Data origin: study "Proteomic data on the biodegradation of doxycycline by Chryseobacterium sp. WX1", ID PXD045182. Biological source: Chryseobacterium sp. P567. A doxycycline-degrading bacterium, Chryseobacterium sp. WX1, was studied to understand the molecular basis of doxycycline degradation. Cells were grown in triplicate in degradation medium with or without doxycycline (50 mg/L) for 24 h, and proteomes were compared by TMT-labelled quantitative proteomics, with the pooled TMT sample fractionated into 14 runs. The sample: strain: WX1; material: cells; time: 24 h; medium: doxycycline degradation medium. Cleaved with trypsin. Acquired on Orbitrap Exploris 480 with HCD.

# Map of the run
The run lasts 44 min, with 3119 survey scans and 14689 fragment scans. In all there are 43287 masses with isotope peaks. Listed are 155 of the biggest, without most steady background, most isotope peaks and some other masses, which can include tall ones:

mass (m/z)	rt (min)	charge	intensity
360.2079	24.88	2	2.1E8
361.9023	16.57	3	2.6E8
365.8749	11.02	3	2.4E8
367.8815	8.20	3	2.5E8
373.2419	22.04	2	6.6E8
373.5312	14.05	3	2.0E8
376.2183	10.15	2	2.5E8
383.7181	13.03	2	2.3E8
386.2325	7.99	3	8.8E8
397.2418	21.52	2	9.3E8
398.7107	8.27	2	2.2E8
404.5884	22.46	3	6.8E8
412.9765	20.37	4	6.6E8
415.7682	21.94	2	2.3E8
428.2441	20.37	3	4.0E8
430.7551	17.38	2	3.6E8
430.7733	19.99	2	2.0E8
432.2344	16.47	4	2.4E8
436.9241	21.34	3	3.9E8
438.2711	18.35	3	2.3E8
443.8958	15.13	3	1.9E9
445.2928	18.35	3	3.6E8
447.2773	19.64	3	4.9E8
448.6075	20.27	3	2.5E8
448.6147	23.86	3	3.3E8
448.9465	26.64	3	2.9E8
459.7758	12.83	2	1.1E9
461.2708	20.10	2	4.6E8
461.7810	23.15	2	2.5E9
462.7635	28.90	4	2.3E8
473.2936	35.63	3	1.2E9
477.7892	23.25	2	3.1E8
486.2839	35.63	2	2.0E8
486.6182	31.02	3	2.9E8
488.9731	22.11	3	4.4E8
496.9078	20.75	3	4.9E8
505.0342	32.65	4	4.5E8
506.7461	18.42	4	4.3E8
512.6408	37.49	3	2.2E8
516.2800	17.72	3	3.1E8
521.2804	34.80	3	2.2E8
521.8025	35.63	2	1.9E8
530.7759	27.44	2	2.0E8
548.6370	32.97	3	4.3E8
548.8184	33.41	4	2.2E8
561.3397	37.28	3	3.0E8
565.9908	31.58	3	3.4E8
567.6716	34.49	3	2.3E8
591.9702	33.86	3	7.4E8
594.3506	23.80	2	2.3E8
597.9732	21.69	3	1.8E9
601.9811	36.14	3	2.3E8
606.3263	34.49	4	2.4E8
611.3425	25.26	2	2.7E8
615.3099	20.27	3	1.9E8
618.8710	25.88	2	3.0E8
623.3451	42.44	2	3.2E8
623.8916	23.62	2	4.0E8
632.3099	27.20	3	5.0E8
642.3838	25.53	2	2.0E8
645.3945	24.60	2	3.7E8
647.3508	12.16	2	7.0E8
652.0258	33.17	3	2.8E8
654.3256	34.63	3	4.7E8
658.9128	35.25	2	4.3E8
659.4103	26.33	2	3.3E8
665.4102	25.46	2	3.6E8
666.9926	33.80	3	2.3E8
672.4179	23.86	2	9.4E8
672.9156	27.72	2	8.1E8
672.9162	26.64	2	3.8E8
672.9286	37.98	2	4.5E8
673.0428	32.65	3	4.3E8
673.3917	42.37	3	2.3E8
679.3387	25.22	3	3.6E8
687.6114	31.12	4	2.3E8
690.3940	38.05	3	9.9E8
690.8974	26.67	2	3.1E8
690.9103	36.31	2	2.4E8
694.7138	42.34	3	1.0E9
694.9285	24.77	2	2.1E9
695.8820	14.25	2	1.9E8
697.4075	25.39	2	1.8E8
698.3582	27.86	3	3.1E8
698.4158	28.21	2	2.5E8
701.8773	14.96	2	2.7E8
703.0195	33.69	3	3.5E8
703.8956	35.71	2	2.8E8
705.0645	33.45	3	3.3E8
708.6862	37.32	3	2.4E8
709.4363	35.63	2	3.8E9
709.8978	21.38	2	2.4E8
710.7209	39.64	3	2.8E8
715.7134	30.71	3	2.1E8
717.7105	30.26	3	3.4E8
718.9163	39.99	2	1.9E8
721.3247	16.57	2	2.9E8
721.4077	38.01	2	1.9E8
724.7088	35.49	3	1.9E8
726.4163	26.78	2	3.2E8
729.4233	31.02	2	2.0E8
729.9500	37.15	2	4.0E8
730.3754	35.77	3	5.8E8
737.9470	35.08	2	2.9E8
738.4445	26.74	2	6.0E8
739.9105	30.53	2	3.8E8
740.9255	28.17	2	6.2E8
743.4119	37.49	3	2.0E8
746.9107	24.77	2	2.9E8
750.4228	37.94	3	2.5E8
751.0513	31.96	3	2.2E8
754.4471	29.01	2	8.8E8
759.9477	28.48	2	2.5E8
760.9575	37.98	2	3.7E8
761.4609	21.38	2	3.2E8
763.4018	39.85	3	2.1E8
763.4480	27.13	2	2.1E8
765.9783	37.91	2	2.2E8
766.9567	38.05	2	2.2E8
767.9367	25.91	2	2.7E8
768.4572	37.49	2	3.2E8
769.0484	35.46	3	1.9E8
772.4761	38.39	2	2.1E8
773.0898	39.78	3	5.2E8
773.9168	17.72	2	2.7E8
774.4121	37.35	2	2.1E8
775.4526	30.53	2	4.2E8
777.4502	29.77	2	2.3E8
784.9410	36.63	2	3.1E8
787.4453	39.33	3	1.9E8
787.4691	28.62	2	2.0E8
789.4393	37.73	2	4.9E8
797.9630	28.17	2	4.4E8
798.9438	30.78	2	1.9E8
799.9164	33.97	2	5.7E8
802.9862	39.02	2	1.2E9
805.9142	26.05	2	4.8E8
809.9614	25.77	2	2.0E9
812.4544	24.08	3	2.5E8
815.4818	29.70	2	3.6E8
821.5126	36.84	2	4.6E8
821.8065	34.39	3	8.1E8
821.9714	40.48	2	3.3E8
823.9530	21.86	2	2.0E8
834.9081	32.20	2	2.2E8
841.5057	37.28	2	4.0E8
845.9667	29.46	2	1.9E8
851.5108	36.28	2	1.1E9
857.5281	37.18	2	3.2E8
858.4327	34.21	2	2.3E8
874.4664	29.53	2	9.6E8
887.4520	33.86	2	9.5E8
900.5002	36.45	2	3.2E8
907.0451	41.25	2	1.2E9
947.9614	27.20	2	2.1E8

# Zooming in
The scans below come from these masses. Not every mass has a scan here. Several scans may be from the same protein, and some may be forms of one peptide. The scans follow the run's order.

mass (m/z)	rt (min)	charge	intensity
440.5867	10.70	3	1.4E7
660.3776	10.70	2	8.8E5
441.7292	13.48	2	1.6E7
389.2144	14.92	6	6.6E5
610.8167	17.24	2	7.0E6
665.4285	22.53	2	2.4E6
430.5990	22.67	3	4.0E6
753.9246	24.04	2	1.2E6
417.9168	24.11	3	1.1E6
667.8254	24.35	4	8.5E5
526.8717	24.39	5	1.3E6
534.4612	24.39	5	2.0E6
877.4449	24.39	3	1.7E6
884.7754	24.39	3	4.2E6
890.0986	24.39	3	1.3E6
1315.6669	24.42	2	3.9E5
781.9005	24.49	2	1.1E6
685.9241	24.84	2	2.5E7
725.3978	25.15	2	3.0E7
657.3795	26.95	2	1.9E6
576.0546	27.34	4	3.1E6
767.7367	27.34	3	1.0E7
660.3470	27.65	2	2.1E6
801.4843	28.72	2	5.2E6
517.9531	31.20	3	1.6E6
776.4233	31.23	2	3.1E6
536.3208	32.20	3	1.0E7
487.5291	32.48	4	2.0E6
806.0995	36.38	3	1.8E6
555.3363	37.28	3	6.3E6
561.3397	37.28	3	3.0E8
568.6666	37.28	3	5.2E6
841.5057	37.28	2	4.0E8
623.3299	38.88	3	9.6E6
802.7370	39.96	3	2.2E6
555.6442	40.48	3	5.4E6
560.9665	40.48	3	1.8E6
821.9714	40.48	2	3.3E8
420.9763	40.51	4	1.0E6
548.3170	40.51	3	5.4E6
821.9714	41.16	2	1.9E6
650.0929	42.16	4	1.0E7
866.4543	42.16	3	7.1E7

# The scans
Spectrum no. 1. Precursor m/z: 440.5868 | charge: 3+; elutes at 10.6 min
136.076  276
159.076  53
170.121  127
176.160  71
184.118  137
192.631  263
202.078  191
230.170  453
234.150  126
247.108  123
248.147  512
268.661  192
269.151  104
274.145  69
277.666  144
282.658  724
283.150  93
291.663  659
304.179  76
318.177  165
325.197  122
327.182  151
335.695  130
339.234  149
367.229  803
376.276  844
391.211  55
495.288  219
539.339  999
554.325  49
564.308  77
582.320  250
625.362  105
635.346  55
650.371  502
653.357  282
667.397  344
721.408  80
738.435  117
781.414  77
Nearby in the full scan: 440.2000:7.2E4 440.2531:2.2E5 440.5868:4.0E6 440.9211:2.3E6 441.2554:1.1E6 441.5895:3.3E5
Fragment ions: Y immonium (136.076), SA internal (159.076), b1++ (184.118), whole tag (230.170), b2++ (248.147), b3-H2O++ (282.658), b3-NH3++ (283.150), b3++ (291.663), b4-H2O++ (318.177), b4++ (327.182), a1 (339.234), b1 (367.229), y1 (376.276), b5++ (391.211), b2 (495.288), y2 (539.339), a3 (554.325), b3-H2O (564.308), b3 (582.320), a4 (625.362), b4-H2O (635.346), y3-NH3 (650.371), b4 (653.357), y3 (667.397), y4-NH3 (721.408), y4 (738.435), b5 (781.414)
Potential peptides:
1. [TMT6plex]-HQSAQYK[TMT6plex] (0.99)
Source protein: ABC transporter ATP-binding protein (EG352_22165, A0AAD1DWW0, Chryseobacterium indologenes)

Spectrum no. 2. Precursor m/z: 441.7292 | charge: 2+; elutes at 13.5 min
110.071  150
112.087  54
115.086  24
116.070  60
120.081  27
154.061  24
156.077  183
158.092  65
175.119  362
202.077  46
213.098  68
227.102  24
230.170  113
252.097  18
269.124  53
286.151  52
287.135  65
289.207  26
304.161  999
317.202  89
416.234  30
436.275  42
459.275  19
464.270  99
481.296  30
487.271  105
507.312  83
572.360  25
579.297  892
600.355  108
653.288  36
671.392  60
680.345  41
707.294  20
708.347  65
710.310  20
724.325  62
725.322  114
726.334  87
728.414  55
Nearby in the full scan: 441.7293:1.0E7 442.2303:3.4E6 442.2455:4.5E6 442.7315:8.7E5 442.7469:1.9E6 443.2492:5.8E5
Fragment ions: none
Potential peptides: unknown

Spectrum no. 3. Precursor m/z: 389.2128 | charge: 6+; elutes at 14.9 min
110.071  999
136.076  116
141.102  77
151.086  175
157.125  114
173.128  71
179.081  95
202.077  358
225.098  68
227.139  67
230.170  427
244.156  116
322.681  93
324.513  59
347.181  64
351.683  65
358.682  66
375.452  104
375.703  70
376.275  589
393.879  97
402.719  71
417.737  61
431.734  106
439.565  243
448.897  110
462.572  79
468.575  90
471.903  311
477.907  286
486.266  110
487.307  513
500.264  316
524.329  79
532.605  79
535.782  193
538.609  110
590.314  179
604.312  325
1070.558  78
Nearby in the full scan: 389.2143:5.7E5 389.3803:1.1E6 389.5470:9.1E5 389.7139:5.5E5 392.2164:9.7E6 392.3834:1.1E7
Fragment ions: none
Potential peptides: unassigned

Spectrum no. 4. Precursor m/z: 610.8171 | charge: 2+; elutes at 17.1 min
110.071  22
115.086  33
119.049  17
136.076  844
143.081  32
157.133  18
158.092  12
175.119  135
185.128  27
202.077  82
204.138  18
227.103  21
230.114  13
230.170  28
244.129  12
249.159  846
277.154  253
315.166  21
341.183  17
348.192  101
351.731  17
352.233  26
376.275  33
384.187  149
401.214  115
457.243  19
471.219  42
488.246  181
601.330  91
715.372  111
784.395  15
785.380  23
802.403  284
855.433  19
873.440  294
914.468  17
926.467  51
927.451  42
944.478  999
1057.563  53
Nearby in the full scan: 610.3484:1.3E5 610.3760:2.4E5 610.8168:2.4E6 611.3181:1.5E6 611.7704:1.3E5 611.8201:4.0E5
Fragment ions: AA-CO internal (115.086), Y immonium (136.076), AA internal (143.081), IA-CO internal (157.133), y1-NH3 (158.092), y1 (175.119), IA internal (185.128), PE internal (227.103), AAS internal (230.114), a2 (249.159), b2 (277.154), SNL internal (315.166), b3 (348.192), y3-NH3 (384.187), y3 (401.214), y4-NH3 (471.219), y4 (488.246), y5 (601.330), y6 (715.372), y7-H2O (784.395), y7-NH3 (785.380), y7 (802.403), y8-H2O (855.433), y8 (873.440), y9-H2O (926.467), y9-NH3 (927.451), y9 (944.478), y10 (1057.563)
Potential peptides:
1. YIAASNLSPER (0.99)
Source protein: Aldo/keto reductase (EU348_07735, A0A411DL45, Chryseobacterium indologenes)

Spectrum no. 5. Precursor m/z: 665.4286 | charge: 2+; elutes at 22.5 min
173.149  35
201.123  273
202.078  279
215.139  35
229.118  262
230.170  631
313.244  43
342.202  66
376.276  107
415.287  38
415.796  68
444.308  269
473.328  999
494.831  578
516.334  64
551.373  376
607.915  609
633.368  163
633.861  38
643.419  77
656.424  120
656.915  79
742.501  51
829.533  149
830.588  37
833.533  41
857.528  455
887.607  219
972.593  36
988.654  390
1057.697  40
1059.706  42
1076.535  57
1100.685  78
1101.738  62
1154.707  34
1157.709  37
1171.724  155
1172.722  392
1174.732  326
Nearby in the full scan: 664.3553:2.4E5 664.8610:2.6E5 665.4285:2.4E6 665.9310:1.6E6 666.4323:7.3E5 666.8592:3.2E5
Fragment ions: a2 (201.123), IT internal (215.139), b2 (229.118), whole tag (230.170), b3 (342.202), y1 (376.276), GK[TMT6plex] internal (415.287), y4++ (444.308), y2 (473.328), y5++ (494.831), TGK[TMT6plex] internal (516.334), y6++ (551.373), y7++ (607.915), parent-H2O++ (656.424), parent-NH3++ (656.915), a6 (829.533), y3 (830.588), b6 (857.528), y4 (887.607), y5 (988.654), y6 (1101.738)
Potential peptides:
1. DLITGK[TMT6plex]PK[TMT6plex] (0.99)
Source protein: Cell shape-determining protein MreB (mreB, A0A1Z3W6U4, Chryseobacterium indologenes)

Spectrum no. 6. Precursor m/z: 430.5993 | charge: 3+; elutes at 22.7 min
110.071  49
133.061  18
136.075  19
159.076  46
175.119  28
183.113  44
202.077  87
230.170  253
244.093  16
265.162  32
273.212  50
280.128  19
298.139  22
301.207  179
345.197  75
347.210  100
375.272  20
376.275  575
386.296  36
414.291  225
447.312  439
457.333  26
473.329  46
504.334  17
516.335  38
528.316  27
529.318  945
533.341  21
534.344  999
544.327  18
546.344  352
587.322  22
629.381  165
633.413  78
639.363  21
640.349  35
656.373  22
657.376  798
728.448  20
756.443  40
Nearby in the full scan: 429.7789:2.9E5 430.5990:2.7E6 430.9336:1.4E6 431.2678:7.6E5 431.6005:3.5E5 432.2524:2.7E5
Fragment ions: SA internal (159.076), whole tag (230.170), DQ internal (244.093), a1 (273.212), b1 (301.207), y1 (376.275), a2 (386.296), b2 (414.291), y2 (447.312), y3-H2O (516.335), b3 (529.318), y3 (534.344), a4 (629.381), y4 (633.413), b4-H2O (639.363), b4-NH3 (640.349), b4 (657.376), a5 (728.448), b5 (756.443)
Potential peptides:
1. [TMT6plex]-ALDQVSAK[TMT6plex] (0.99)
Source protein: Aldo/keto reductase (EU348_07735, A0A411DL45, Chryseobacterium indologenes)

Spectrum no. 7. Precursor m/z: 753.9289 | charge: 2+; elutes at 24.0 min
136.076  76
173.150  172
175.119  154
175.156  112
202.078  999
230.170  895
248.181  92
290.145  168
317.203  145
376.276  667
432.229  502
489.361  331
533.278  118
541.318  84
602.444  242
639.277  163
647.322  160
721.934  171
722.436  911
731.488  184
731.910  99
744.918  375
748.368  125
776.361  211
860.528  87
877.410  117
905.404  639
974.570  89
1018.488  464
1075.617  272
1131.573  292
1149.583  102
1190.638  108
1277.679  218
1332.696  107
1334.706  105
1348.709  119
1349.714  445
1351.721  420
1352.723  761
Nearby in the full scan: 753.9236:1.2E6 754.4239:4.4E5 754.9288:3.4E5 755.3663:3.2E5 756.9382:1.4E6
Fragment ions: whole tag (230.170), b1 (317.203), y1 (376.276), b2 (432.229), y2 (489.361), b3 (533.278), y3 (602.444), b4 (647.322), y4 (731.488), parent-H2O++ (744.918), a5 (748.368), b5 (776.361), y5 (860.528), a6 (877.410), b6 (905.404), y6 (974.570), b7 (1018.488), y7 (1075.617), b8 (1131.573), y8 (1190.638)
Potential peptides:
1. [TMT6plex]-SDTNEEILK[TMT6plex] (0.90)
Source protein: TerD family protein (EU348_14690, A0A411DPR9, Chryseobacterium indologenes)

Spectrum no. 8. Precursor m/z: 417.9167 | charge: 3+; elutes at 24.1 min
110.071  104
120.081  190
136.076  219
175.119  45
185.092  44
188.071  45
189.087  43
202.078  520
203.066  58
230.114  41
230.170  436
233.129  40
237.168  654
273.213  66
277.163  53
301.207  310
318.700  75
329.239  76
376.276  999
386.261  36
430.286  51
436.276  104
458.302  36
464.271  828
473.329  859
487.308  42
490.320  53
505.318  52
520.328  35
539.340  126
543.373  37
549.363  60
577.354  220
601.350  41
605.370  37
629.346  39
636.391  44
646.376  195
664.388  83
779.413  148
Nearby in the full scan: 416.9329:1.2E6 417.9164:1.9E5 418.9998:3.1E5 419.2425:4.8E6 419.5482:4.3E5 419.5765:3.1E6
Fragment ions: Y immonium (136.076), SD internal (203.066), whole tag (230.170), y2++ (237.168), a1 (273.213), b1 (301.207), y1 (376.276), a2 (436.276), b2 (464.271), y2 (473.329), a3 (549.363), b3 (577.354), a4 (636.391), b4-H2O (646.376), b4 (664.388), b5 (779.413)
Potential peptides:
1. [TMT6plex]-AYLSDPK[TMT6plex] (0.90)
Source protein: ABC transporter ATP-binding protein (EU348_01355, A0A411DHP8, Chryseobacterium indologenes)

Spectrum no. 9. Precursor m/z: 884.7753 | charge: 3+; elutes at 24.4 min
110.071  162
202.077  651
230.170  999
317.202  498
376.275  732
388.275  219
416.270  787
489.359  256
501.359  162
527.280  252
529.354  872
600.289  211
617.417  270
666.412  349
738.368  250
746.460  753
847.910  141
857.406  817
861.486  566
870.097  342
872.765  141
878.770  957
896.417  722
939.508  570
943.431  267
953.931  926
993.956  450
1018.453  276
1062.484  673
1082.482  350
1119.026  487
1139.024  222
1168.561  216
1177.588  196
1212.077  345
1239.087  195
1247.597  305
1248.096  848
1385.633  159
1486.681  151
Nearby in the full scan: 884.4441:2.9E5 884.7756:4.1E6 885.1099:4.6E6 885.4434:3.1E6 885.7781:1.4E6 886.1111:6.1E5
Fragment ions: H immonium (110.071), whole tag (230.170), b1 (317.202), y1 (376.275), a2 (388.275), b2 (416.270), y2 (489.359), a3 (501.359), b8++ (527.280), b3 (529.354), y3 (617.417), b4 (666.412), b12++ (738.368), y4 (746.460), y14++ (857.406), y5 (861.486), parent-H2O+++ (878.770), b16++ (896.417), b7 (939.508), y16++ (943.431), b17++ (953.931), y17++ (993.956), b18++ (1018.453), y18++ (1062.484), b19++ (1082.482), y19++ (1119.026), b20++ (1139.024), y20++ (1168.561), y9 (1177.588), y11 (1385.633), y12 (1486.681)
Potential peptides:
1. [TMT6plex]-SVIHTGDNLTGEGSGDDEQIK[TMT6plex] and a sodium ion in place of a proton (+21.982 Da), position not fixed by the fragments (0.90)
Source protein: TerD family protein (EU348_14690, A0A411DPR9, Chryseobacterium indologenes)

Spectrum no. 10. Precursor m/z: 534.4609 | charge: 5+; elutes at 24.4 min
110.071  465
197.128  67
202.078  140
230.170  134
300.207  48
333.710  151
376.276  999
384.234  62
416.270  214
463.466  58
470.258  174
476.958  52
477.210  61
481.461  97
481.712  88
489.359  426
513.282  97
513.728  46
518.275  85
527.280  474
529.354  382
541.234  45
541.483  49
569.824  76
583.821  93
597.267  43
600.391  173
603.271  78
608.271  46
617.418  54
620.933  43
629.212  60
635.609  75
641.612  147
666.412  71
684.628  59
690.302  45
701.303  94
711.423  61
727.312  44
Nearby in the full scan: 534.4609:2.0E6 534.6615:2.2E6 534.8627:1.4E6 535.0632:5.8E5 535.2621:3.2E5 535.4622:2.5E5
Relative to scan 9, the neutral mass is about 15.96 Da heavier. Shared peaks include that scan's b2, b3, b4, b8++, y1, y2 and y3.
Fragment ions: H immonium (110.071), whole tag (230.170), b4++ (333.710), y1 (376.276), b5++ (384.234), b2 (416.270), b7++ (470.258), y2 (489.359), b8-H2O++ (518.275), b8++ (527.280), b3 (529.354), b9++ (583.821), y3-NH3 (600.391), y9++ (608.271), y3 (617.418), b4 (666.412), y11++ (701.303)
Potential peptides:
1. [TMT6plex]-SVIHTGDNLTGEGSGDDEQIK[TMT6plex], carrying a calcium ion in place of two protons (+37.947 Da) at an undetermined site (0.90)
Source protein: TerD family protein (EU348_14690, A0A411DPR9, Chryseobacterium indologenes)

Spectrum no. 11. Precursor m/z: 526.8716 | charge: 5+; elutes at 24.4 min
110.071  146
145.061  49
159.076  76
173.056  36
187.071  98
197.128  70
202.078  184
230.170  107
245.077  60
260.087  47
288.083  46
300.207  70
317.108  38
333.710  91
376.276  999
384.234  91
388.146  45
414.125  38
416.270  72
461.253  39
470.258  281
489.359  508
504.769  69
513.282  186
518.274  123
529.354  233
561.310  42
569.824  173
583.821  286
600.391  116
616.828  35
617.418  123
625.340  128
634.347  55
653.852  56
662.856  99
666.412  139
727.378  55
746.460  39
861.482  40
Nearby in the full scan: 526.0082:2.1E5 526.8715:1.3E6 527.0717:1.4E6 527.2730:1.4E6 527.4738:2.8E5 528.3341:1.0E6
Relative to scan 9, the neutral mass is about 21.98 Da lighter. Recurring here: that scan's b2, b3, b4, y1, y2, y3, y4 and y5. Moved by the same mass, divided by the ion's charge: that scan's b12++ to 727.378.
Fragment ions: H immonium (110.071), GS internal (145.061), TG internal (159.076), GD internal (173.056), GE internal (187.071), whole tag (230.170), DE internal (245.077), SGD internal (260.087), GDD internal (288.083), GSGD internal (317.108), b4++ (333.710), y1 (376.276), b5++ (384.234), TGDN internal (388.146), b2 (416.270), b7-H2O++ (461.253), b7++ (470.258), y2 (489.359), b8-H2O++ (518.274), b3 (529.354), b9++ (583.821), y3-NH3 (600.391), y3 (617.418), b10-H2O++ (625.340), b10++ (634.347), b11-H2O++ (653.852), b11++ (662.856), b4 (666.412), b12++ (727.378), y4 (746.460), y5 (861.482)
Potential peptides:
1. [TMT6plex]-SVIHTGDNLTGEGSGDDEQIK[TMT6plex] (0.99)
Source protein: TerD family protein (EU348_14690, A0A411DPR9, Chryseobacterium indologenes)

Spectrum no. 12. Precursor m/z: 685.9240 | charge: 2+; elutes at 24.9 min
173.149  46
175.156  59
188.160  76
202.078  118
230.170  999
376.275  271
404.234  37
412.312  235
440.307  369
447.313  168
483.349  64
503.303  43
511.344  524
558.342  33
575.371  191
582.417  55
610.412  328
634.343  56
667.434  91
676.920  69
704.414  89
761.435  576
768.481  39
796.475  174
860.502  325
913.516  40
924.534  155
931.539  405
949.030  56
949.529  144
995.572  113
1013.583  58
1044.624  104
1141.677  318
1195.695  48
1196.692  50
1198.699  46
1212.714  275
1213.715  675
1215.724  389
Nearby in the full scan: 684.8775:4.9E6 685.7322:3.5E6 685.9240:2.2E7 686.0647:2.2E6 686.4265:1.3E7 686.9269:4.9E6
Fragment ions: whole tag (230.170), y1 (376.275), a2 (412.312), b2 (440.307), y2 (447.313), a3 (483.349), b3 (511.344), y3-NH3 (558.342), y3 (575.371), a4 (582.417), b4 (610.412), b5 (667.434), parent-H2O++ (676.920), y4 (704.414), y5 (761.435), a6 (768.481), b6 (796.475), y6 (860.502), b7 (924.534), y7 (931.539), b8 (995.572), y8 (1044.624)
Potential peptides:
1. [TMT6plex]-PIAVGEQAK[TMT6plex] (0.99)
Source protein: Cell shape-determining protein MreB (mreB, A0A1Z3W6U4, Chryseobacterium indologenes)

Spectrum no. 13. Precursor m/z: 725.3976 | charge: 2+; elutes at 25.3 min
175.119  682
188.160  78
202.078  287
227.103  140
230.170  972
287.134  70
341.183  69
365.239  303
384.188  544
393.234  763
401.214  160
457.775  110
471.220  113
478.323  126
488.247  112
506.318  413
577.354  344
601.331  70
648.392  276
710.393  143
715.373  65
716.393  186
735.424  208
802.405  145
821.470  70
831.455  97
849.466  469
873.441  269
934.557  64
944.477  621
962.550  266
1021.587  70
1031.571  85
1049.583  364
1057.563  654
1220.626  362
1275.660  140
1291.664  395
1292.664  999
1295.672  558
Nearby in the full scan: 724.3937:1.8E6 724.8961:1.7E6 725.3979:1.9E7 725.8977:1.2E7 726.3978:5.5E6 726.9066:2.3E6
Compared with scan 4, the neutral mass is about 229.16 Da heavier. The peaks in common include that scan's y3, y4, y5, y6, y7, y8, y9 and y10. Moved by the same mass: scan 4's b2 to 506.318, b3 to 577.354.
Fragment ions: y1 (175.119), PE internal (227.103), whole tag (230.170), y2-NH3 (287.134), a1 (365.239), y3-NH3 (384.188), b1 (393.234), y3 (401.214), y4-NH3 (471.220), a2 (478.323), y4 (488.247), b2 (506.318), b3 (577.354), y5 (601.331), b4 (648.392), y6 (715.373), parent-H2O++ (716.393), b5 (735.424), y7 (802.405), a6 (821.470), b6-H2O (831.455), b6 (849.466), y8 (873.441), a7 (934.557), y9 (944.477), b7 (962.550), a8 (1021.587), b8-H2O (1031.571), b8 (1049.583), y10 (1057.563)
Potential peptides:
1. [TMT6plex]-YIAASNLSPER (0.99)
Source protein: Aldo/keto reductase (EU348_07735, A0A411DL45, Chryseobacterium indologenes)

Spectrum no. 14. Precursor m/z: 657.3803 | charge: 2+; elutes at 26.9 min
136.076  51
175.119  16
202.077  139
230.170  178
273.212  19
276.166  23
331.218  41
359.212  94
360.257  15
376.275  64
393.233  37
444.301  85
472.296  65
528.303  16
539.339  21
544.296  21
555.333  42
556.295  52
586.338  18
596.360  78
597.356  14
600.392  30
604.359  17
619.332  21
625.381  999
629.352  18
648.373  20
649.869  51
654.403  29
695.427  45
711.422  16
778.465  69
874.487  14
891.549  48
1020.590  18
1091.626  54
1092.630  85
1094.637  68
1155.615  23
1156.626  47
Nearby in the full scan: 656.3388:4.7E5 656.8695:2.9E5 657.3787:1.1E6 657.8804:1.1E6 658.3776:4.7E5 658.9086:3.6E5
Fragment ions: Y immonium (136.076), whole tag (230.170), a1 (331.218), b1 (359.212), y1 (376.275), a2 (444.301), b2 (472.296), y2 (539.339), b3-CH4SO (555.333), y3 (596.360), b3 (619.332), parent-CH4SO++ (625.381), parent-H2O++ (648.373), b4-CH4SO (654.403), y4 (695.427), b5-CH4SO (711.422), y5-CH4SO (778.465), b6-CH4SO (874.487), y6-CH4SO (891.549)
Potential peptides:
1. [TMT6plex]-EIM[Oxidation]VGYK[TMT6plex] (0.99)
Source protein: Cell shape-determining protein MreB (mreB, A0A1Z3W6U4, Chryseobacterium indologenes)

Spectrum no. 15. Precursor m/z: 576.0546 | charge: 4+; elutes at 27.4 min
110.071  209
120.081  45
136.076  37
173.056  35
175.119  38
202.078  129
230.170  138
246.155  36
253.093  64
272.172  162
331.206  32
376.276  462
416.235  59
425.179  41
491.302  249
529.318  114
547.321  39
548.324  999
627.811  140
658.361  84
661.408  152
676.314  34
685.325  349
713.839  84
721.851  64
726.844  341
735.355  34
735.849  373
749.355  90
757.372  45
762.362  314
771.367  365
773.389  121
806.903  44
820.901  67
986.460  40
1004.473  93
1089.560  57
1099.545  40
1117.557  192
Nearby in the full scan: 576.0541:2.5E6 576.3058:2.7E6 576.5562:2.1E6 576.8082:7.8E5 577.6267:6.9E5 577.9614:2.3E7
Fragment ions: H immonium (110.071), N[Deamidated]G internal (173.056), whole tag (230.170), y2++ (246.155), HD internal (253.093), y4++ (331.206), y1 (376.276), b2 (416.235), HDTA internal (425.179), y2 (491.302), b3 (529.318), y3 (548.324), b10++ (627.811), b4 (658.361), y4 (661.408), b11-H2O++ (676.314), b11++ (685.325), b12-H2O++ (726.844), b12++ (735.849), b13-H2O++ (762.362), b13++ (771.367), b5 (773.389), b14++ (820.901), b8-H2O (986.460), b8 (1004.473), a9 (1089.560), b9-H2O (1099.545), b9 (1117.557)
Potential peptides:
1. [TMT6plex]-EGIEN[Deamidated]GSSIHDTAVIGDK[TMT6plex] (0.99)
Source protein: UDP-3-O-acylglucosamine N-acyltransferase (lpxD, A0A411DJJ8, Chryseobacterium indologenes)

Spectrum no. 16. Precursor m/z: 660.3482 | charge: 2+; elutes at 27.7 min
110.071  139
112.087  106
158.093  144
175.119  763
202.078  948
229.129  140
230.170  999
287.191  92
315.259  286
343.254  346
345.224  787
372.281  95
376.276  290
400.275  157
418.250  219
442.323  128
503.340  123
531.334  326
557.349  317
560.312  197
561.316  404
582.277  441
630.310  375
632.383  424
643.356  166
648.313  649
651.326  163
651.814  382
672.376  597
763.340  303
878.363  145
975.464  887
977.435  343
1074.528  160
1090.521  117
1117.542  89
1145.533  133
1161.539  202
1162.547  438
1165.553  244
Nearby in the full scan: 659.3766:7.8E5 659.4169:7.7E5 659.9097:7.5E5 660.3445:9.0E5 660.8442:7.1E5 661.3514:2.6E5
Fragment ions: R-NH3 immonium (112.087), y1-NH3 (158.093), y1 (175.119), y2-NH3 (229.129), whole tag (230.170), a1 (315.259), b1 (343.254), y3 (345.224), b2 (442.323), b3 (557.349), y6 (648.313), b4 (672.376), y7 (763.340), y8 (878.363), b7 (975.464), y9 (977.435), b8 (1074.528)
Potential peptides:
1. [TMT6plex]-IVDDMGDVAR (0.90)
Source protein: Putative glutamate--cysteine ligase 2 (EU348_07495, A0A411DKZ7, Chryseobacterium indologenes)

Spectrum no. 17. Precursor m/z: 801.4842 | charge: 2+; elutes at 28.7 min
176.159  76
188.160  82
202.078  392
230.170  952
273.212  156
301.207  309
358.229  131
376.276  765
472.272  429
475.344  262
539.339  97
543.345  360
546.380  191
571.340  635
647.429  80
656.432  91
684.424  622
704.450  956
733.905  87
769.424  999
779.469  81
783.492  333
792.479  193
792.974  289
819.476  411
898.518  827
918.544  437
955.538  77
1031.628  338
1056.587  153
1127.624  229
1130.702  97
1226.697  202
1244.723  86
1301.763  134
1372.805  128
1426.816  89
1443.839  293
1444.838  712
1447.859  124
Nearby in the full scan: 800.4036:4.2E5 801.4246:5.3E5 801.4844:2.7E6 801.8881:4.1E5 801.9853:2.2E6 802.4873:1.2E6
Fragment ions: whole tag (230.170), a1 (273.212), b1 (301.207), b2 (358.229), y1 (376.276), b3 (472.272), y2 (475.344), a4 (543.345), y3 (546.380), b4 (571.340), y4 (647.429), a5 (656.432), b5 (684.424), y5 (704.450), b6 (783.492), parent-H2O++ (792.479), parent-NH3++ (792.974), y6 (819.476), b7 (898.518), y7 (918.544), b8 (955.538), y8 (1031.628), b9 (1056.587), b10 (1127.624), y9 (1130.702), b11 (1226.697), y11 (1301.763)
Potential peptides:
1. [TMT6plex]-AGNVIVN[Deamidated]GTAVK[TMT6plex] (0.99)
Source protein: Pseudouridine synthase (EU348_14015, A0A411DTX6, Chryseobacterium indologenes)

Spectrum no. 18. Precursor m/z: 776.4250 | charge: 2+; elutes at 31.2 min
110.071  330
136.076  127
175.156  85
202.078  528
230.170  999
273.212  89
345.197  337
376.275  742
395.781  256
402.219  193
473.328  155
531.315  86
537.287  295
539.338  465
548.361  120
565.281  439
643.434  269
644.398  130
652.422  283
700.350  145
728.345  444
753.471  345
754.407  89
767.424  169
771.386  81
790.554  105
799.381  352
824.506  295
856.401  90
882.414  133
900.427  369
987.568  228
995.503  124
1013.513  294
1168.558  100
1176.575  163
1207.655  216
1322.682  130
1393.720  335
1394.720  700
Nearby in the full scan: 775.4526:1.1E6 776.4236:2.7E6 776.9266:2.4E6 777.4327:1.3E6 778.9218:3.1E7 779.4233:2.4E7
Fragment ions: Y immonium (136.076), whole tag (230.170), b1 (345.197), y1 (376.275), b2 (402.219), a3 (537.287), y2 (539.338), b3 (565.281), y3 (652.422), a4 (700.350), b4 (728.345), y4 (753.471), parent-H2O++ (767.424), a5 (771.386), b5 (799.381), y5 (824.506), b6-H2O (882.414), b6 (900.427), y6 (987.568), b7-H2O (995.503), b7 (1013.513), b8 (1176.575), y8 (1207.655)
Potential peptides:
1. [TMT6plex]-N[Deamidated]GYYATLYK[TMT6plex] (0.99)
Source protein: ABC transporter ATP-binding protein (EU348_01355, A0A411DHP8, Chryseobacterium indologenes)

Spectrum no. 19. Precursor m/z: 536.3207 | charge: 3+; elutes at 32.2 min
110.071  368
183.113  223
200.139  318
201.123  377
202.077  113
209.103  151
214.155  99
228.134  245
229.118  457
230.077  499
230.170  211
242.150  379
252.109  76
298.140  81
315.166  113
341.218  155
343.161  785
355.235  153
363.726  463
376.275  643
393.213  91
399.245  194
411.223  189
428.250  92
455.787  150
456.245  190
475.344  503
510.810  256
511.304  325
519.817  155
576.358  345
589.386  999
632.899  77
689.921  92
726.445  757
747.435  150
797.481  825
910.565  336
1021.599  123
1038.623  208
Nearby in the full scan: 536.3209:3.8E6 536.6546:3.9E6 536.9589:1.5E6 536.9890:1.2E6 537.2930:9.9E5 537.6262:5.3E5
Fragment ions: H immonium (110.071), NL-CO internal (200.139), a2 (201.123), AH internal (209.103), IQ-CO internal (214.155), NL internal (228.134), b2 (229.118), DN internal (230.077), whole tag (230.170), IQ internal (242.150), HN internal (252.109), a3 (315.166), NLI internal (341.218), b3 (343.161), LIQ internal (355.235), y4++ (363.726), y1 (376.275), y5++ (399.245), a4 (428.250), y6++ (455.787), b4 (456.245), y2 (475.344), y7-NH3++ (511.304), y7++ (519.817), y8++ (576.358), y3 (589.386), y9++ (632.899), y10++ (689.921), y4 (726.445), y11++ (747.435), y5 (797.481), y6 (910.565), y7-NH3 (1021.599), y7 (1038.623)
Potential peptides:
1. IDNLIQIAHNVK[TMT6plex] (0.99)
Source protein: UDP-3-O-acylglucosamine N-acyltransferase (lpxD, A0A411DJJ8, Chryseobacterium indologenes)

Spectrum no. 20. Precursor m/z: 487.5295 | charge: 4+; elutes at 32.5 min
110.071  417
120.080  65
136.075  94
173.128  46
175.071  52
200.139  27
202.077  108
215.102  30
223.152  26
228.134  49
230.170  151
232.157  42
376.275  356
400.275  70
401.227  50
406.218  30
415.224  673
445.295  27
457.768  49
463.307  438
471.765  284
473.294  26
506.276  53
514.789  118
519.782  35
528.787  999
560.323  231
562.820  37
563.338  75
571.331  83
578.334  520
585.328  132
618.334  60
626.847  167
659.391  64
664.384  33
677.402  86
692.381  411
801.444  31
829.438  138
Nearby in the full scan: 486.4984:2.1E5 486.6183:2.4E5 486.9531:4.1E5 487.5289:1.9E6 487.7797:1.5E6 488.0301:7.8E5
Fragment ions: H immonium (110.071), Y immonium (136.075), LN-CO internal (200.139), VD internal (215.102), y2-H2O++ (223.152), LN internal (228.134), whole tag (230.170), y2++ (232.157), y1 (376.275), b2 (400.275), b5-H2O++ (406.218), b5++ (415.224), y2-H2O (445.295), y2 (463.307), b6++ (471.765), b7-H2O++ (519.782), b7++ (528.787), y3-H2O (560.323), b3 (563.338), y3 (578.334), b8++ (585.328), b9-H2O++ (626.847), y4-H2O (659.391), a4 (664.384), y4 (677.402), b4 (692.381), a5 (801.444), b5 (829.438)
Potential peptides:
1. [TMT6plex]-GLYEHLNITVDSK[TMT6plex] (0.99)
Source protein: Pseudouridine synthase (EU348_14015, A0A411DTX6, Chryseobacterium indologenes)

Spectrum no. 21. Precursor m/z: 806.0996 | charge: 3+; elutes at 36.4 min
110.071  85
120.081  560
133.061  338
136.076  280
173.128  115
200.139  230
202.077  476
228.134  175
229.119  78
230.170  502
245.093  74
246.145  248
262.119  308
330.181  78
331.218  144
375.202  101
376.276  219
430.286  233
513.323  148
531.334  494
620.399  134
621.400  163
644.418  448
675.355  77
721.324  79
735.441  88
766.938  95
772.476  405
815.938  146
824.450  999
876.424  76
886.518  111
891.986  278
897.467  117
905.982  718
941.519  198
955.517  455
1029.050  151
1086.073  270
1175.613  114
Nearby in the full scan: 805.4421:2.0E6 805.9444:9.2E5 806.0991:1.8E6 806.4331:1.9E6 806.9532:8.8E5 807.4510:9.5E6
Fragment ions: F immonium (120.081), y1 (133.061), Y immonium (136.076), y2-H2O (228.134), y2-NH3 (229.119), whole tag (230.170), y2 (246.145), FN internal (262.119), b1 (331.218), FNL internal (375.202), b2 (430.286), b3-H2O (513.323), b3 (531.334), b4 (644.418), SDK[TMT6plex]D internal (675.355), b10++ (766.938), b5 (772.476), b11-NH3++ (815.938), b11++ (824.450), b6 (886.518), b12-NH3++ (897.467), b12++ (905.982), b13++ (955.517), b14++ (1029.050), b15++ (1086.073), b9 (1175.613)
Potential peptides:
1. [TMT6plex]-TVTLQNSSDK[TMT6plex]DYVFNLN (0.99)
Source protein: DUF916 domain-containing protein (EU348_00705, A0A411DTW3, Chryseobacterium indologenes)

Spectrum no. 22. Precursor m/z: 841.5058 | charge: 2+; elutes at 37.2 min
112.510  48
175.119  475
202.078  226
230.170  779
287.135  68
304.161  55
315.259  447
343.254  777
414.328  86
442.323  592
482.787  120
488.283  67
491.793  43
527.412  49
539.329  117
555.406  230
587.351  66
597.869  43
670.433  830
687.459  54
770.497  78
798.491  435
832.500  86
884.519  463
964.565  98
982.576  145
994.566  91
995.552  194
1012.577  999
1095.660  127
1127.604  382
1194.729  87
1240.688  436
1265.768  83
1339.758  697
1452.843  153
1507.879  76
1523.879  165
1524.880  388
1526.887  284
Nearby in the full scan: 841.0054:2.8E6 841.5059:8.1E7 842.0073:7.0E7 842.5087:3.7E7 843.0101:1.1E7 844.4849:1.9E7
Fragment ions: y1 (175.119), whole tag (230.170), y2-NH3 (287.135), y2 (304.161), a1 (315.259), b1 (343.254), a2 (414.328), b2 (442.323), y4 (488.283), a3 (527.412), b3 (555.406), y5 (587.351), b4 (670.433), a5 (770.497), b5 (798.491), parent-H2O++ (832.500), y8 (884.519), b7-H2O (964.565), b7 (982.576), y9-H2O (994.566), y9-NH3 (995.552), y9 (1012.577), b8 (1095.660), y10 (1127.604), b9 (1194.729), y11 (1240.688), b10 (1265.768), y12 (1339.758), b12 (1507.879)
Potential peptides:
1. [TMT6plex]-IVIDQPSIVAIER (0.99)
Source protein: Cell shape-determining protein MreB (mreB, A0A1Z3W6U4, Chryseobacterium indologenes)

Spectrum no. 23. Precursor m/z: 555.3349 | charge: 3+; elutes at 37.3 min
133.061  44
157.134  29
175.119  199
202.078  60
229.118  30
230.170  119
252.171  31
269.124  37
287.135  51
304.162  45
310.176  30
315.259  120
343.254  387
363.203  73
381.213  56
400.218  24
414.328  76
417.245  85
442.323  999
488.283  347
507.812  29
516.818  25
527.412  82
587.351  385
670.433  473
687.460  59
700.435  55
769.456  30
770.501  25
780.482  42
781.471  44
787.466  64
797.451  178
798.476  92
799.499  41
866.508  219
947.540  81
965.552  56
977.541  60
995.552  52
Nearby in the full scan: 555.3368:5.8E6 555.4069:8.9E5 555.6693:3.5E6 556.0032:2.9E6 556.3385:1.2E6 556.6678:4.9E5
Against scan 22, the neutral mass is about 18.01 Da lighter. The peaks in common include scan 22's b1, b2, b4, y1, y2, y4 and y5. Moved by the same mass: that scan's y8 to 866.508.
Fragment ions: y1 (175.119), ID internal (229.118), whole tag (230.170), y2-NH3 (287.135), y2 (304.162), a1 (315.259), b1 (343.254), y3-NH3 (400.218), a2 (414.328), y3 (417.245), b2 (442.323), y4 (488.283), a3 (527.412), y5 (587.351), b4 (670.433), y6 (700.435), y7 (769.456), b5-H2O (780.482), b5-NH3 (781.471), y8 (866.508), b7-NH3 (947.540), y9-NH3 (977.541)
Potential peptides:
1. [TMT6plex]-IVIDQPS[Dehydrated]IVAIER (0.70)
Source protein: Cell shape-determining protein MreB (mreB, A0A1Z3W6U4, Chryseobacterium indologenes), if the peptide is right

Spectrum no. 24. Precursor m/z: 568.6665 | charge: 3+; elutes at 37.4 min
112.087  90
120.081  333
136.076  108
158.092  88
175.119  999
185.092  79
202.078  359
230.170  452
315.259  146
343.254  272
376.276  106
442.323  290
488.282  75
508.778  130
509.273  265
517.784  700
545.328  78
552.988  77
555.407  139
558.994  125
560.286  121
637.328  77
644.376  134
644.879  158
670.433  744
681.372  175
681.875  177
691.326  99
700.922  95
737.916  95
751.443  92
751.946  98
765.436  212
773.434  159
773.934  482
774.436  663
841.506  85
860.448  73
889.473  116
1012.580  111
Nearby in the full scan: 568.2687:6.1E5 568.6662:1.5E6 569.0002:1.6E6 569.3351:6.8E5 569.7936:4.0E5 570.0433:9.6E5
Relative to scan 22, the neutral mass is about 21.98 Da heavier. The peaks in common include scan 22's b1, b2, b3, y1, y4 and y9.
Fragment ions: R-NH3 immonium (112.087), y1-NH3 (158.092), y1 (175.119), whole tag (230.170), a1 (315.259), b1 (343.254), b2 (442.323), y4 (488.282), b3 (555.407), y12++ (681.372), y12++ M+1 (681.875), y9 (1012.580)
Potential peptides:
1. [TMT6plex]-IVIDQPSIVAIER with a sodium ion in place of a proton (+21.982 Da) (unlocalised) (0.90)
Source protein: Cell shape-determining protein MreB (mreB, A0A1Z3W6U4, Chryseobacterium indologenes)

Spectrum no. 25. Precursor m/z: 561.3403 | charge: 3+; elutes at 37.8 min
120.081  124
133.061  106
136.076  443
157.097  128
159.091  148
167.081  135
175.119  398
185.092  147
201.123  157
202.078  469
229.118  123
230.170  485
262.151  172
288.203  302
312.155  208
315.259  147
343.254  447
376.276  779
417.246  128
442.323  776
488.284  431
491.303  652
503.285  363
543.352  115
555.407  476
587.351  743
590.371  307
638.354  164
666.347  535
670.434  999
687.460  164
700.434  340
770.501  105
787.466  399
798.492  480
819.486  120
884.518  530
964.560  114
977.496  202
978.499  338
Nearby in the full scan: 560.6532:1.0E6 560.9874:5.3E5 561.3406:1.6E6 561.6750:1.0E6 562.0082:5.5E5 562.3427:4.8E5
Same neutral mass as scan 22, in a different charge state. The peaks in common include scan 22's b2, b3, b4, b5, y1, y4, y5 and y8.
Fragment ions: PS-CO internal (157.097), PS-H2O internal (167.081), y1 (175.119), PS internal (185.092), SI internal (201.123), ID internal (229.118), whole tag (230.170), a1 (315.259), b1 (343.254), y3 (417.246), b2 (442.323), y4 (488.284), b3 (555.407), y5 (587.351), b4 (670.434), y6 (700.434), a5 (770.501), y7 (787.466), b5 (798.492), y8 (884.518), b7-H2O (964.560)
Potential peptides:
1. [TMT6plex]-IVIDQPSIVAIER (0.99)
Source protein: Cell shape-determining protein MreB (mreB, A0A1Z3W6U4, Chryseobacterium indologenes)

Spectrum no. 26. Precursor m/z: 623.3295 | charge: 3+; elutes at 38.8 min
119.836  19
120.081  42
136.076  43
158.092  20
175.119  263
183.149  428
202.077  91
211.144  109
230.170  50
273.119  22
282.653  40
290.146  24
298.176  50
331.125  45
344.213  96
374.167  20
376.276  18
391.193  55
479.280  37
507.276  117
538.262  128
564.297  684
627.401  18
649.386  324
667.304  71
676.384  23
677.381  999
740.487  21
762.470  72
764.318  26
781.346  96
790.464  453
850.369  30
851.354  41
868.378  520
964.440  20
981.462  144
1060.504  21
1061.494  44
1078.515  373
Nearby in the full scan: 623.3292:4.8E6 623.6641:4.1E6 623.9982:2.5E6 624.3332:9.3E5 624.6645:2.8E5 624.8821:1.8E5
Fragment ions: F immonium (120.081), Y immonium (136.076), y1-NH3 (158.092), y1 (175.119), LP-CO internal (183.149), LP internal (211.144), whole tag (230.170), y2-NH3 (273.119), y2 (290.146), PIS internal (298.176), SNE internal (331.125), b1 (344.213), y3-NH3 (374.167), y3 (391.193), a2 (479.280), b2 (507.276), y4 (538.262), b3 (564.297), a4 (649.386), y5 (667.304), b4 (677.381), a5 (762.470), y6-NH3 (764.318), y6 (781.346), b5 (790.464), y7-H2O (850.369), y7-NH3 (851.354), y7 (868.378), y8-NH3 (964.440), y8 (981.462), y9-H2O (1060.504), y9-NH3 (1061.494), y9 (1078.515)
Potential peptides:
1. [TMT6plex]-NYGLLPISNEFTDR (0.99)
Source protein: Type VI secretion system baseplate subunit TssK (EU348_11190, A0A411DMX4, Chryseobacterium indologenes)

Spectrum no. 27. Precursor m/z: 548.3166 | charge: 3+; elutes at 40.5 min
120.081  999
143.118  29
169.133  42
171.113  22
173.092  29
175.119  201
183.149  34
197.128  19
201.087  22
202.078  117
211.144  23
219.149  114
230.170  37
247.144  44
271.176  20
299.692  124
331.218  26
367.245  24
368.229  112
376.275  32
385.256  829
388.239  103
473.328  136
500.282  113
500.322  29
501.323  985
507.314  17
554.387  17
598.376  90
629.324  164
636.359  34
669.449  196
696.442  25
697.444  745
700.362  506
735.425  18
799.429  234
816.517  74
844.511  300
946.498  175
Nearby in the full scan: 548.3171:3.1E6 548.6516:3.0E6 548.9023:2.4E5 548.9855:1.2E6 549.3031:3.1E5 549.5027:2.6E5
Fragment ions: F immonium (120.081), GL-CO internal (143.118), PV-CO internal (169.133), GL internal (171.113), AE-CO internal (173.092), y1 (175.119), LP-CO internal (183.149), PV internal (197.128), AE internal (201.087), LP internal (211.144), VF-CO internal (219.149), whole tag (230.170), VF internal (247.144), y2-NH3 (271.176), b1 (331.218), y3-H2O (367.245), y3-NH3 (368.229), y3 (385.256), b2 (388.239), a3 (473.328), y4 (500.282), b3 (501.323), b4 (598.376), y5 (629.324), a5 (669.449), b5 (697.444), y6 (700.362), y7 (799.429), a6 (816.517), b6 (844.511), y8 (946.498)
Potential peptides:
1. [TMT6plex]-TGLPVFVAEDPLR (0.99)
Source protein: Cell shape-determining protein MreB (mreB, A0A1Z3W6U4, Chryseobacterium indologenes)

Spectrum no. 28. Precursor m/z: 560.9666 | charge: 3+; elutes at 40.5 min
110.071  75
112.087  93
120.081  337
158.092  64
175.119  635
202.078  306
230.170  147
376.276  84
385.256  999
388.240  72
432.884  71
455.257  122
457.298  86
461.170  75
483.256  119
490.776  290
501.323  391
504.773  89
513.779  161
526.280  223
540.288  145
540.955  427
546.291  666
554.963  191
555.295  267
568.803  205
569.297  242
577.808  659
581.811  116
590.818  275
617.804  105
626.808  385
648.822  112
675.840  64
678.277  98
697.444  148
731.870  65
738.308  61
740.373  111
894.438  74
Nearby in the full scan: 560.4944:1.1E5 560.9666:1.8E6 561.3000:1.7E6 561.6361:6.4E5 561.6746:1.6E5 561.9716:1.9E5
Compared with scan 27, the neutral mass is about 37.95 Da heavier. Shared peaks include scan 27's b2, b3, b5, y1 and y3. Shifted by that mass: scan 27's y6 to 738.308.
Fragment ions: R-NH3 immonium (112.087), F immonium (120.081), y1-NH3 (158.092), y1 (175.119), whole tag (230.170), y3 (385.256), b2 (388.240), y4-NH3 (483.256), b3 (501.323), parent-H2O+++ (554.963), parent-NH3+++ (555.295), y12++ (675.840), b5 (697.444), y6 (738.308)
Potential peptides:
1. [TMT6plex]-TGLPVFVAEDPLR plus a calcium ion in place of two protons (+37.947 Da), site not determined (0.90)
Source protein: Cell shape-determining protein MreB (mreB, A0A1Z3W6U4, Chryseobacterium indologenes)

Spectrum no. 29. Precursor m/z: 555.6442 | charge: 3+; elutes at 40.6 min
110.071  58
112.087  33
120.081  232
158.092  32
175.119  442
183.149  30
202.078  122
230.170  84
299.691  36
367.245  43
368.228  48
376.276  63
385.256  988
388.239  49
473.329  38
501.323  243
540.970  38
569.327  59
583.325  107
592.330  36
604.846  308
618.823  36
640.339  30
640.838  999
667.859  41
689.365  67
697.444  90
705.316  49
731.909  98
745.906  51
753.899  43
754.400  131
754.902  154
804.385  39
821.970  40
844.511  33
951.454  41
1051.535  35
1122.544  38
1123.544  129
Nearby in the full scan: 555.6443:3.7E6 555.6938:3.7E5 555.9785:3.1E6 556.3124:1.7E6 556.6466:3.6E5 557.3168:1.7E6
Against scan 27, this peptide measures about 21.98 Da heavier. Recurring here: scan 27's b2, b3, b5, b6, y1 and y3.
Fragment ions: R-NH3 immonium (112.087), F immonium (120.081), y1-NH3 (158.092), y1 (175.119), whole tag (230.170), y3-H2O (367.245), y3-NH3 (368.228), y3 (385.256), b2 (388.239), a3 (473.329), b3 (501.323), y12++ (667.859), b5 (697.444), y6-NH3 (705.316), y7-NH3 (804.385), b6 (844.511), y8-NH3 (951.454)
Potential peptides:
1. [TMT6plex]-TGLPVFVAEDPLR with a sodium ion in place of a proton (+21.982 Da); the site is not settled (0.90)
Source protein: Cell shape-determining protein MreB (mreB, A0A1Z3W6U4, Chryseobacterium indologenes)

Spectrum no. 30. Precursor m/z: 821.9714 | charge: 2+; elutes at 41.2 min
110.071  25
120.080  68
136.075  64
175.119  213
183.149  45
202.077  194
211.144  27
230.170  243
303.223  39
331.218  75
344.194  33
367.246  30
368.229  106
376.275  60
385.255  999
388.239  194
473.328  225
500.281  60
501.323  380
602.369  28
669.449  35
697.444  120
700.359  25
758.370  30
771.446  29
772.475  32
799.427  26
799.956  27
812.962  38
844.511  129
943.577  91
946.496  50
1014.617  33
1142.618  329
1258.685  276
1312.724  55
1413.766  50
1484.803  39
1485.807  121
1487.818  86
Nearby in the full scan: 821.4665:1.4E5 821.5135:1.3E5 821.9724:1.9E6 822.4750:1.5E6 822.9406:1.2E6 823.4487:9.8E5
The same neutral mass as scan 27, in a different charge state. Recurring here: that scan's b5, b6, y1, y3, y4, y6, y7 and y8.
Fragment ions: F immonium (120.080), y1 (175.119), LP-CO internal (183.149), LP internal (211.144), whole tag (230.170), a1 (303.223), b1 (331.218), PVF internal (344.194), y3-H2O (367.246), y3-NH3 (368.229), y3 (385.255), b2 (388.239), a3 (473.328), y4 (500.281), b3 (501.323), a5 (669.449), b5 (697.444), y6 (700.359), y7 (799.427), parent-H2O++ (812.962), b6 (844.511), b7 (943.577), y8 (946.496), b8 (1014.617), y10 (1142.618), b10 (1258.685), y12 (1312.724)
Potential peptides:
1. [TMT6plex]-TGLPVFVAEDPLR (0.99)
Source protein: Cell shape-determining protein MreB (mreB, A0A1Z3W6U4, Chryseobacterium indologenes)

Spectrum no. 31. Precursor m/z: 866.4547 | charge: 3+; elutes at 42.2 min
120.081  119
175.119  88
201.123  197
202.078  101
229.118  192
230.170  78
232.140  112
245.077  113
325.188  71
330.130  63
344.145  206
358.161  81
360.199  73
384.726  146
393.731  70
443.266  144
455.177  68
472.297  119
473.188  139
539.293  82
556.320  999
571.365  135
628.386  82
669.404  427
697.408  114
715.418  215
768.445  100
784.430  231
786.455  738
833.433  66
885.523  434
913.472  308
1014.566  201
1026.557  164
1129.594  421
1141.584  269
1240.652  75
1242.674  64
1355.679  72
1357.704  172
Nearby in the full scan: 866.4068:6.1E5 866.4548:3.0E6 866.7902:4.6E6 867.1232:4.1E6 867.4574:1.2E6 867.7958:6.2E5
Fragment ions: y1 (175.119), EV-CO internal (201.123), EV internal (229.118), whole tag (230.170), y2 (232.140), ED internal (245.077), PVQ internal (325.188), DVD internal (330.130), VED internal (344.145), EDL internal (358.161), y3 (360.199), b2 (472.297), EDLD internal (473.188), y5-NH3 (539.293), y5 (556.320), b3 (571.365), b4 (628.386), y6 (669.404), b5-H2O (697.408), b5 (715.418), b6-H2O (768.445), y7 (784.430), b6 (786.455), b7 (885.523), y8 (913.472), b8 (1014.566), y9 (1026.557), b9 (1129.594), y10 (1141.584), y11 (1240.652), b10 (1242.674), y12 (1355.679), b11 (1357.704)
Potential peptides:
1. [TMT6plex]-IEVGSAVEDLDVDIEDIPVQGR (0.99)
Source protein: Cell shape-determining protein MreB (mreB, A0A1Z3W6U4, Chryseobacterium indologenes)

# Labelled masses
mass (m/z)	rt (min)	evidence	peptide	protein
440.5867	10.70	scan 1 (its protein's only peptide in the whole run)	[TMT6plex]-HQSAQYK[TMT6plex]	ABC transporter ATP-binding protein (A0AAD1DWW0) (rests on one peptide)
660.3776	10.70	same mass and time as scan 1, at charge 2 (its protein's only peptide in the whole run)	[TMT6plex]-HQSAQYK[TMT6plex]	ABC transporter ATP-binding protein (A0AAD1DWW0) (rests on one peptide)
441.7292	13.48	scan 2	unknown	-
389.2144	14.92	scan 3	unknown	-
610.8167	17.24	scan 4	YIAASNLSPER	Aldo/keto reductase (A0A411DL45)
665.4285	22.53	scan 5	DLITGK[TMT6plex]PK[TMT6plex]	mreB
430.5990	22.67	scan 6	[TMT6plex]-ALDQVSAK[TMT6plex]	Aldo/keto reductase (A0A411DL45)
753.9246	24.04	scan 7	[TMT6plex]-SDTNEEILK[TMT6plex]	TerD family protein (A0A411DPR9)
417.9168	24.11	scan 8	[TMT6plex]-AYLSDPK[TMT6plex]	ABC transporter ATP-binding protein (A0A411DHP8)
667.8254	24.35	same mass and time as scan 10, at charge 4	[TMT6plex]-SVIHTGDNLTGEGSGDDEQIK[TMT6plex], carrying a calcium ion in place of two protons (+37.947 Da) at an undetermined site	TerD family protein (A0A411DPR9)
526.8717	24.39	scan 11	[TMT6plex]-SVIHTGDNLTGEGSGDDEQIK[TMT6plex]	TerD family protein (A0A411DPR9)
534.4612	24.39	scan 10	[TMT6plex]-SVIHTGDNLTGEGSGDDEQIK[TMT6plex] + a calcium ion in place of two protons (+37.947 Da) (site open)	TerD family protein (A0A411DPR9)
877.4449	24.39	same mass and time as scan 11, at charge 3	[TMT6plex]-SVIHTGDNLTGEGSGDDEQIK[TMT6plex]	TerD family protein (A0A411DPR9)
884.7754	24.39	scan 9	[TMT6plex]-SVIHTGDNLTGEGSGDDEQIK[TMT6plex] with a sodium ion in place of a proton (+21.982 Da); the site is not settled	TerD family protein (A0A411DPR9)
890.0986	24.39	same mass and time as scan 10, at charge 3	[TMT6plex]-SVIHTGDNLTGEGSGDDEQIK[TMT6plex] plus a calcium ion in place of two protons (+37.947 Da), site not determined	TerD family protein (A0A411DPR9)
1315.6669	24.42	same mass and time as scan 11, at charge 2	[TMT6plex]-SVIHTGDNLTGEGSGDDEQIK[TMT6plex]	TerD family protein (A0A411DPR9)
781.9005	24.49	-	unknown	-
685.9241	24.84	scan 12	[TMT6plex]-PIAVGEQAK[TMT6plex]	mreB
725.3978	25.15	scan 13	[TMT6plex]-YIAASNLSPER	Aldo/keto reductase (A0A411DL45)
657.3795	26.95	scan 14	[TMT6plex]-EIM[Oxidation]VGYK[TMT6plex]	mreB
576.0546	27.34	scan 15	[TMT6plex]-EGIEN[Deamidated]GSSIHDTAVIGDK[TMT6plex]	lpxD
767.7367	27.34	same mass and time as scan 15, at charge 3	[TMT6plex]-EGIEN[Deamidated]GSSIHDTAVIGDK[TMT6plex]	lpxD
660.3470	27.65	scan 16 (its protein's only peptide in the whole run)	[TMT6plex]-IVDDMGDVAR	Putative glutamate--cysteine ligase 2 (A0A411DKZ7) (rests on one peptide)
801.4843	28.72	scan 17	[TMT6plex]-AGNVIVN[Deamidated]GTAVK[TMT6plex]	Pseudouridine synthase (A0A411DTX6)
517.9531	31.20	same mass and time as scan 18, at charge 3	[TMT6plex]-N[Deamidated]GYYATLYK[TMT6plex]	ABC transporter ATP-binding protein (A0A411DHP8)
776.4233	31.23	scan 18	[TMT6plex]-N[Deamidated]GYYATLYK[TMT6plex]	ABC transporter ATP-binding protein (A0A411DHP8)
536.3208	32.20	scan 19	IDNLIQIAHNVK[TMT6plex]	lpxD
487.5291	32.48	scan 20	[TMT6plex]-GLYEHLNITVDSK[TMT6plex]	Pseudouridine synthase (A0A411DTX6)
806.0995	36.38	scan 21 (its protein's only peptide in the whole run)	[TMT6plex]-TVTLQNSSDK[TMT6plex]DYVFNLN	DUF916 domain-containing protein (A0A411DTW3) (rests on one peptide)
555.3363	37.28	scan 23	[TMT6plex]-IVIDQPS[Dehydrated]IVAIER (uncertain)	mreB, if the peptide is right
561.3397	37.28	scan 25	[TMT6plex]-IVIDQPSIVAIER	mreB
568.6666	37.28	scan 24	[TMT6plex]-IVIDQPSIVAIER + a sodium ion in place of a proton (+21.982 Da) (site open)	mreB
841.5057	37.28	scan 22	[TMT6plex]-IVIDQPSIVAIER	mreB
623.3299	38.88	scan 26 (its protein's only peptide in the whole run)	[TMT6plex]-NYGLLPISNEFTDR	Type VI secretion system baseplate subunit TssK (A0A411DMX4) (rests on one peptide)
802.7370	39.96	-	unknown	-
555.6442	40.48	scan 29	[TMT6plex]-TGLPVFVAEDPLR, carrying a sodium ion in place of a proton (+21.982 Da) at an undetermined site	mreB
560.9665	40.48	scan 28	[TMT6plex]-TGLPVFVAEDPLR with a calcium ion in place of two protons (+37.947 Da) (unlocalised)	mreB
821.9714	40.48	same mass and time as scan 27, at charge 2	[TMT6plex]-TGLPVFVAEDPLR	mreB
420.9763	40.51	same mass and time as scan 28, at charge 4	[TMT6plex]-TGLPVFVAEDPLR plus a calcium ion in place of two protons (+37.947 Da), site not determined	mreB
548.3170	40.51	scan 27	[TMT6plex]-TGLPVFVAEDPLR	mreB
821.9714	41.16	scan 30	[TMT6plex]-TGLPVFVAEDPLR	mreB
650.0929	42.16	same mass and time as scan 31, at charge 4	[TMT6plex]-IEVGSAVEDLDVDIEDIPVQGR	mreB
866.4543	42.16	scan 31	[TMT6plex]-IEVGSAVEDLDVDIEDIPVQGR	mreB

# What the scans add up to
- Scans 4, 6 and 13: 2 peptides of Aldo/keto reductase (EU348_07735, A0A411DL45, Chryseobacterium indologenes). These scans cover residues 151-161 and 251-258 of its 314 residues.
- Scans 5, 12, 14, 22, 24, 25, 27, 28, 29, 30 and 31: 6 peptides of Cell shape-determining protein MreB (mreB, A0A1Z3W6U4, Chryseobacterium indologenes). These scans cover residues 28-40, 45-53, 215-251 and 308-320 of its 341 residues. Scan 23 may belong here too.
- Scans 7, 9, 10 and 11: 2 peptides of TerD family protein (EU348_14690, A0A411DPR9, Chryseobacterium indologenes). These scans cover residues 68-88 and 130-138 of its 185 residues.
- Scans 8 and 18: 2 peptides of ABC transporter ATP-binding protein (EU348_01355, A0A411DHP8, Chryseobacterium indologenes). These scans cover residues 487-493 and 562-570 of its 585 residues.
- Scans 15 and 19: 2 peptides of UDP-3-O-acylglucosamine N-acyltransferase (lpxD, A0A411DJJ8, Chryseobacterium indologenes). These scans cover residues 99-116 and 232-243 of its 343 residues.
- Scans 17 and 20: 2 peptides of Pseudouridine synthase (EU348_14015, A0A411DTX6, Chryseobacterium indologenes). These scans cover residues 12-24 and 52-63 of its 339 residues.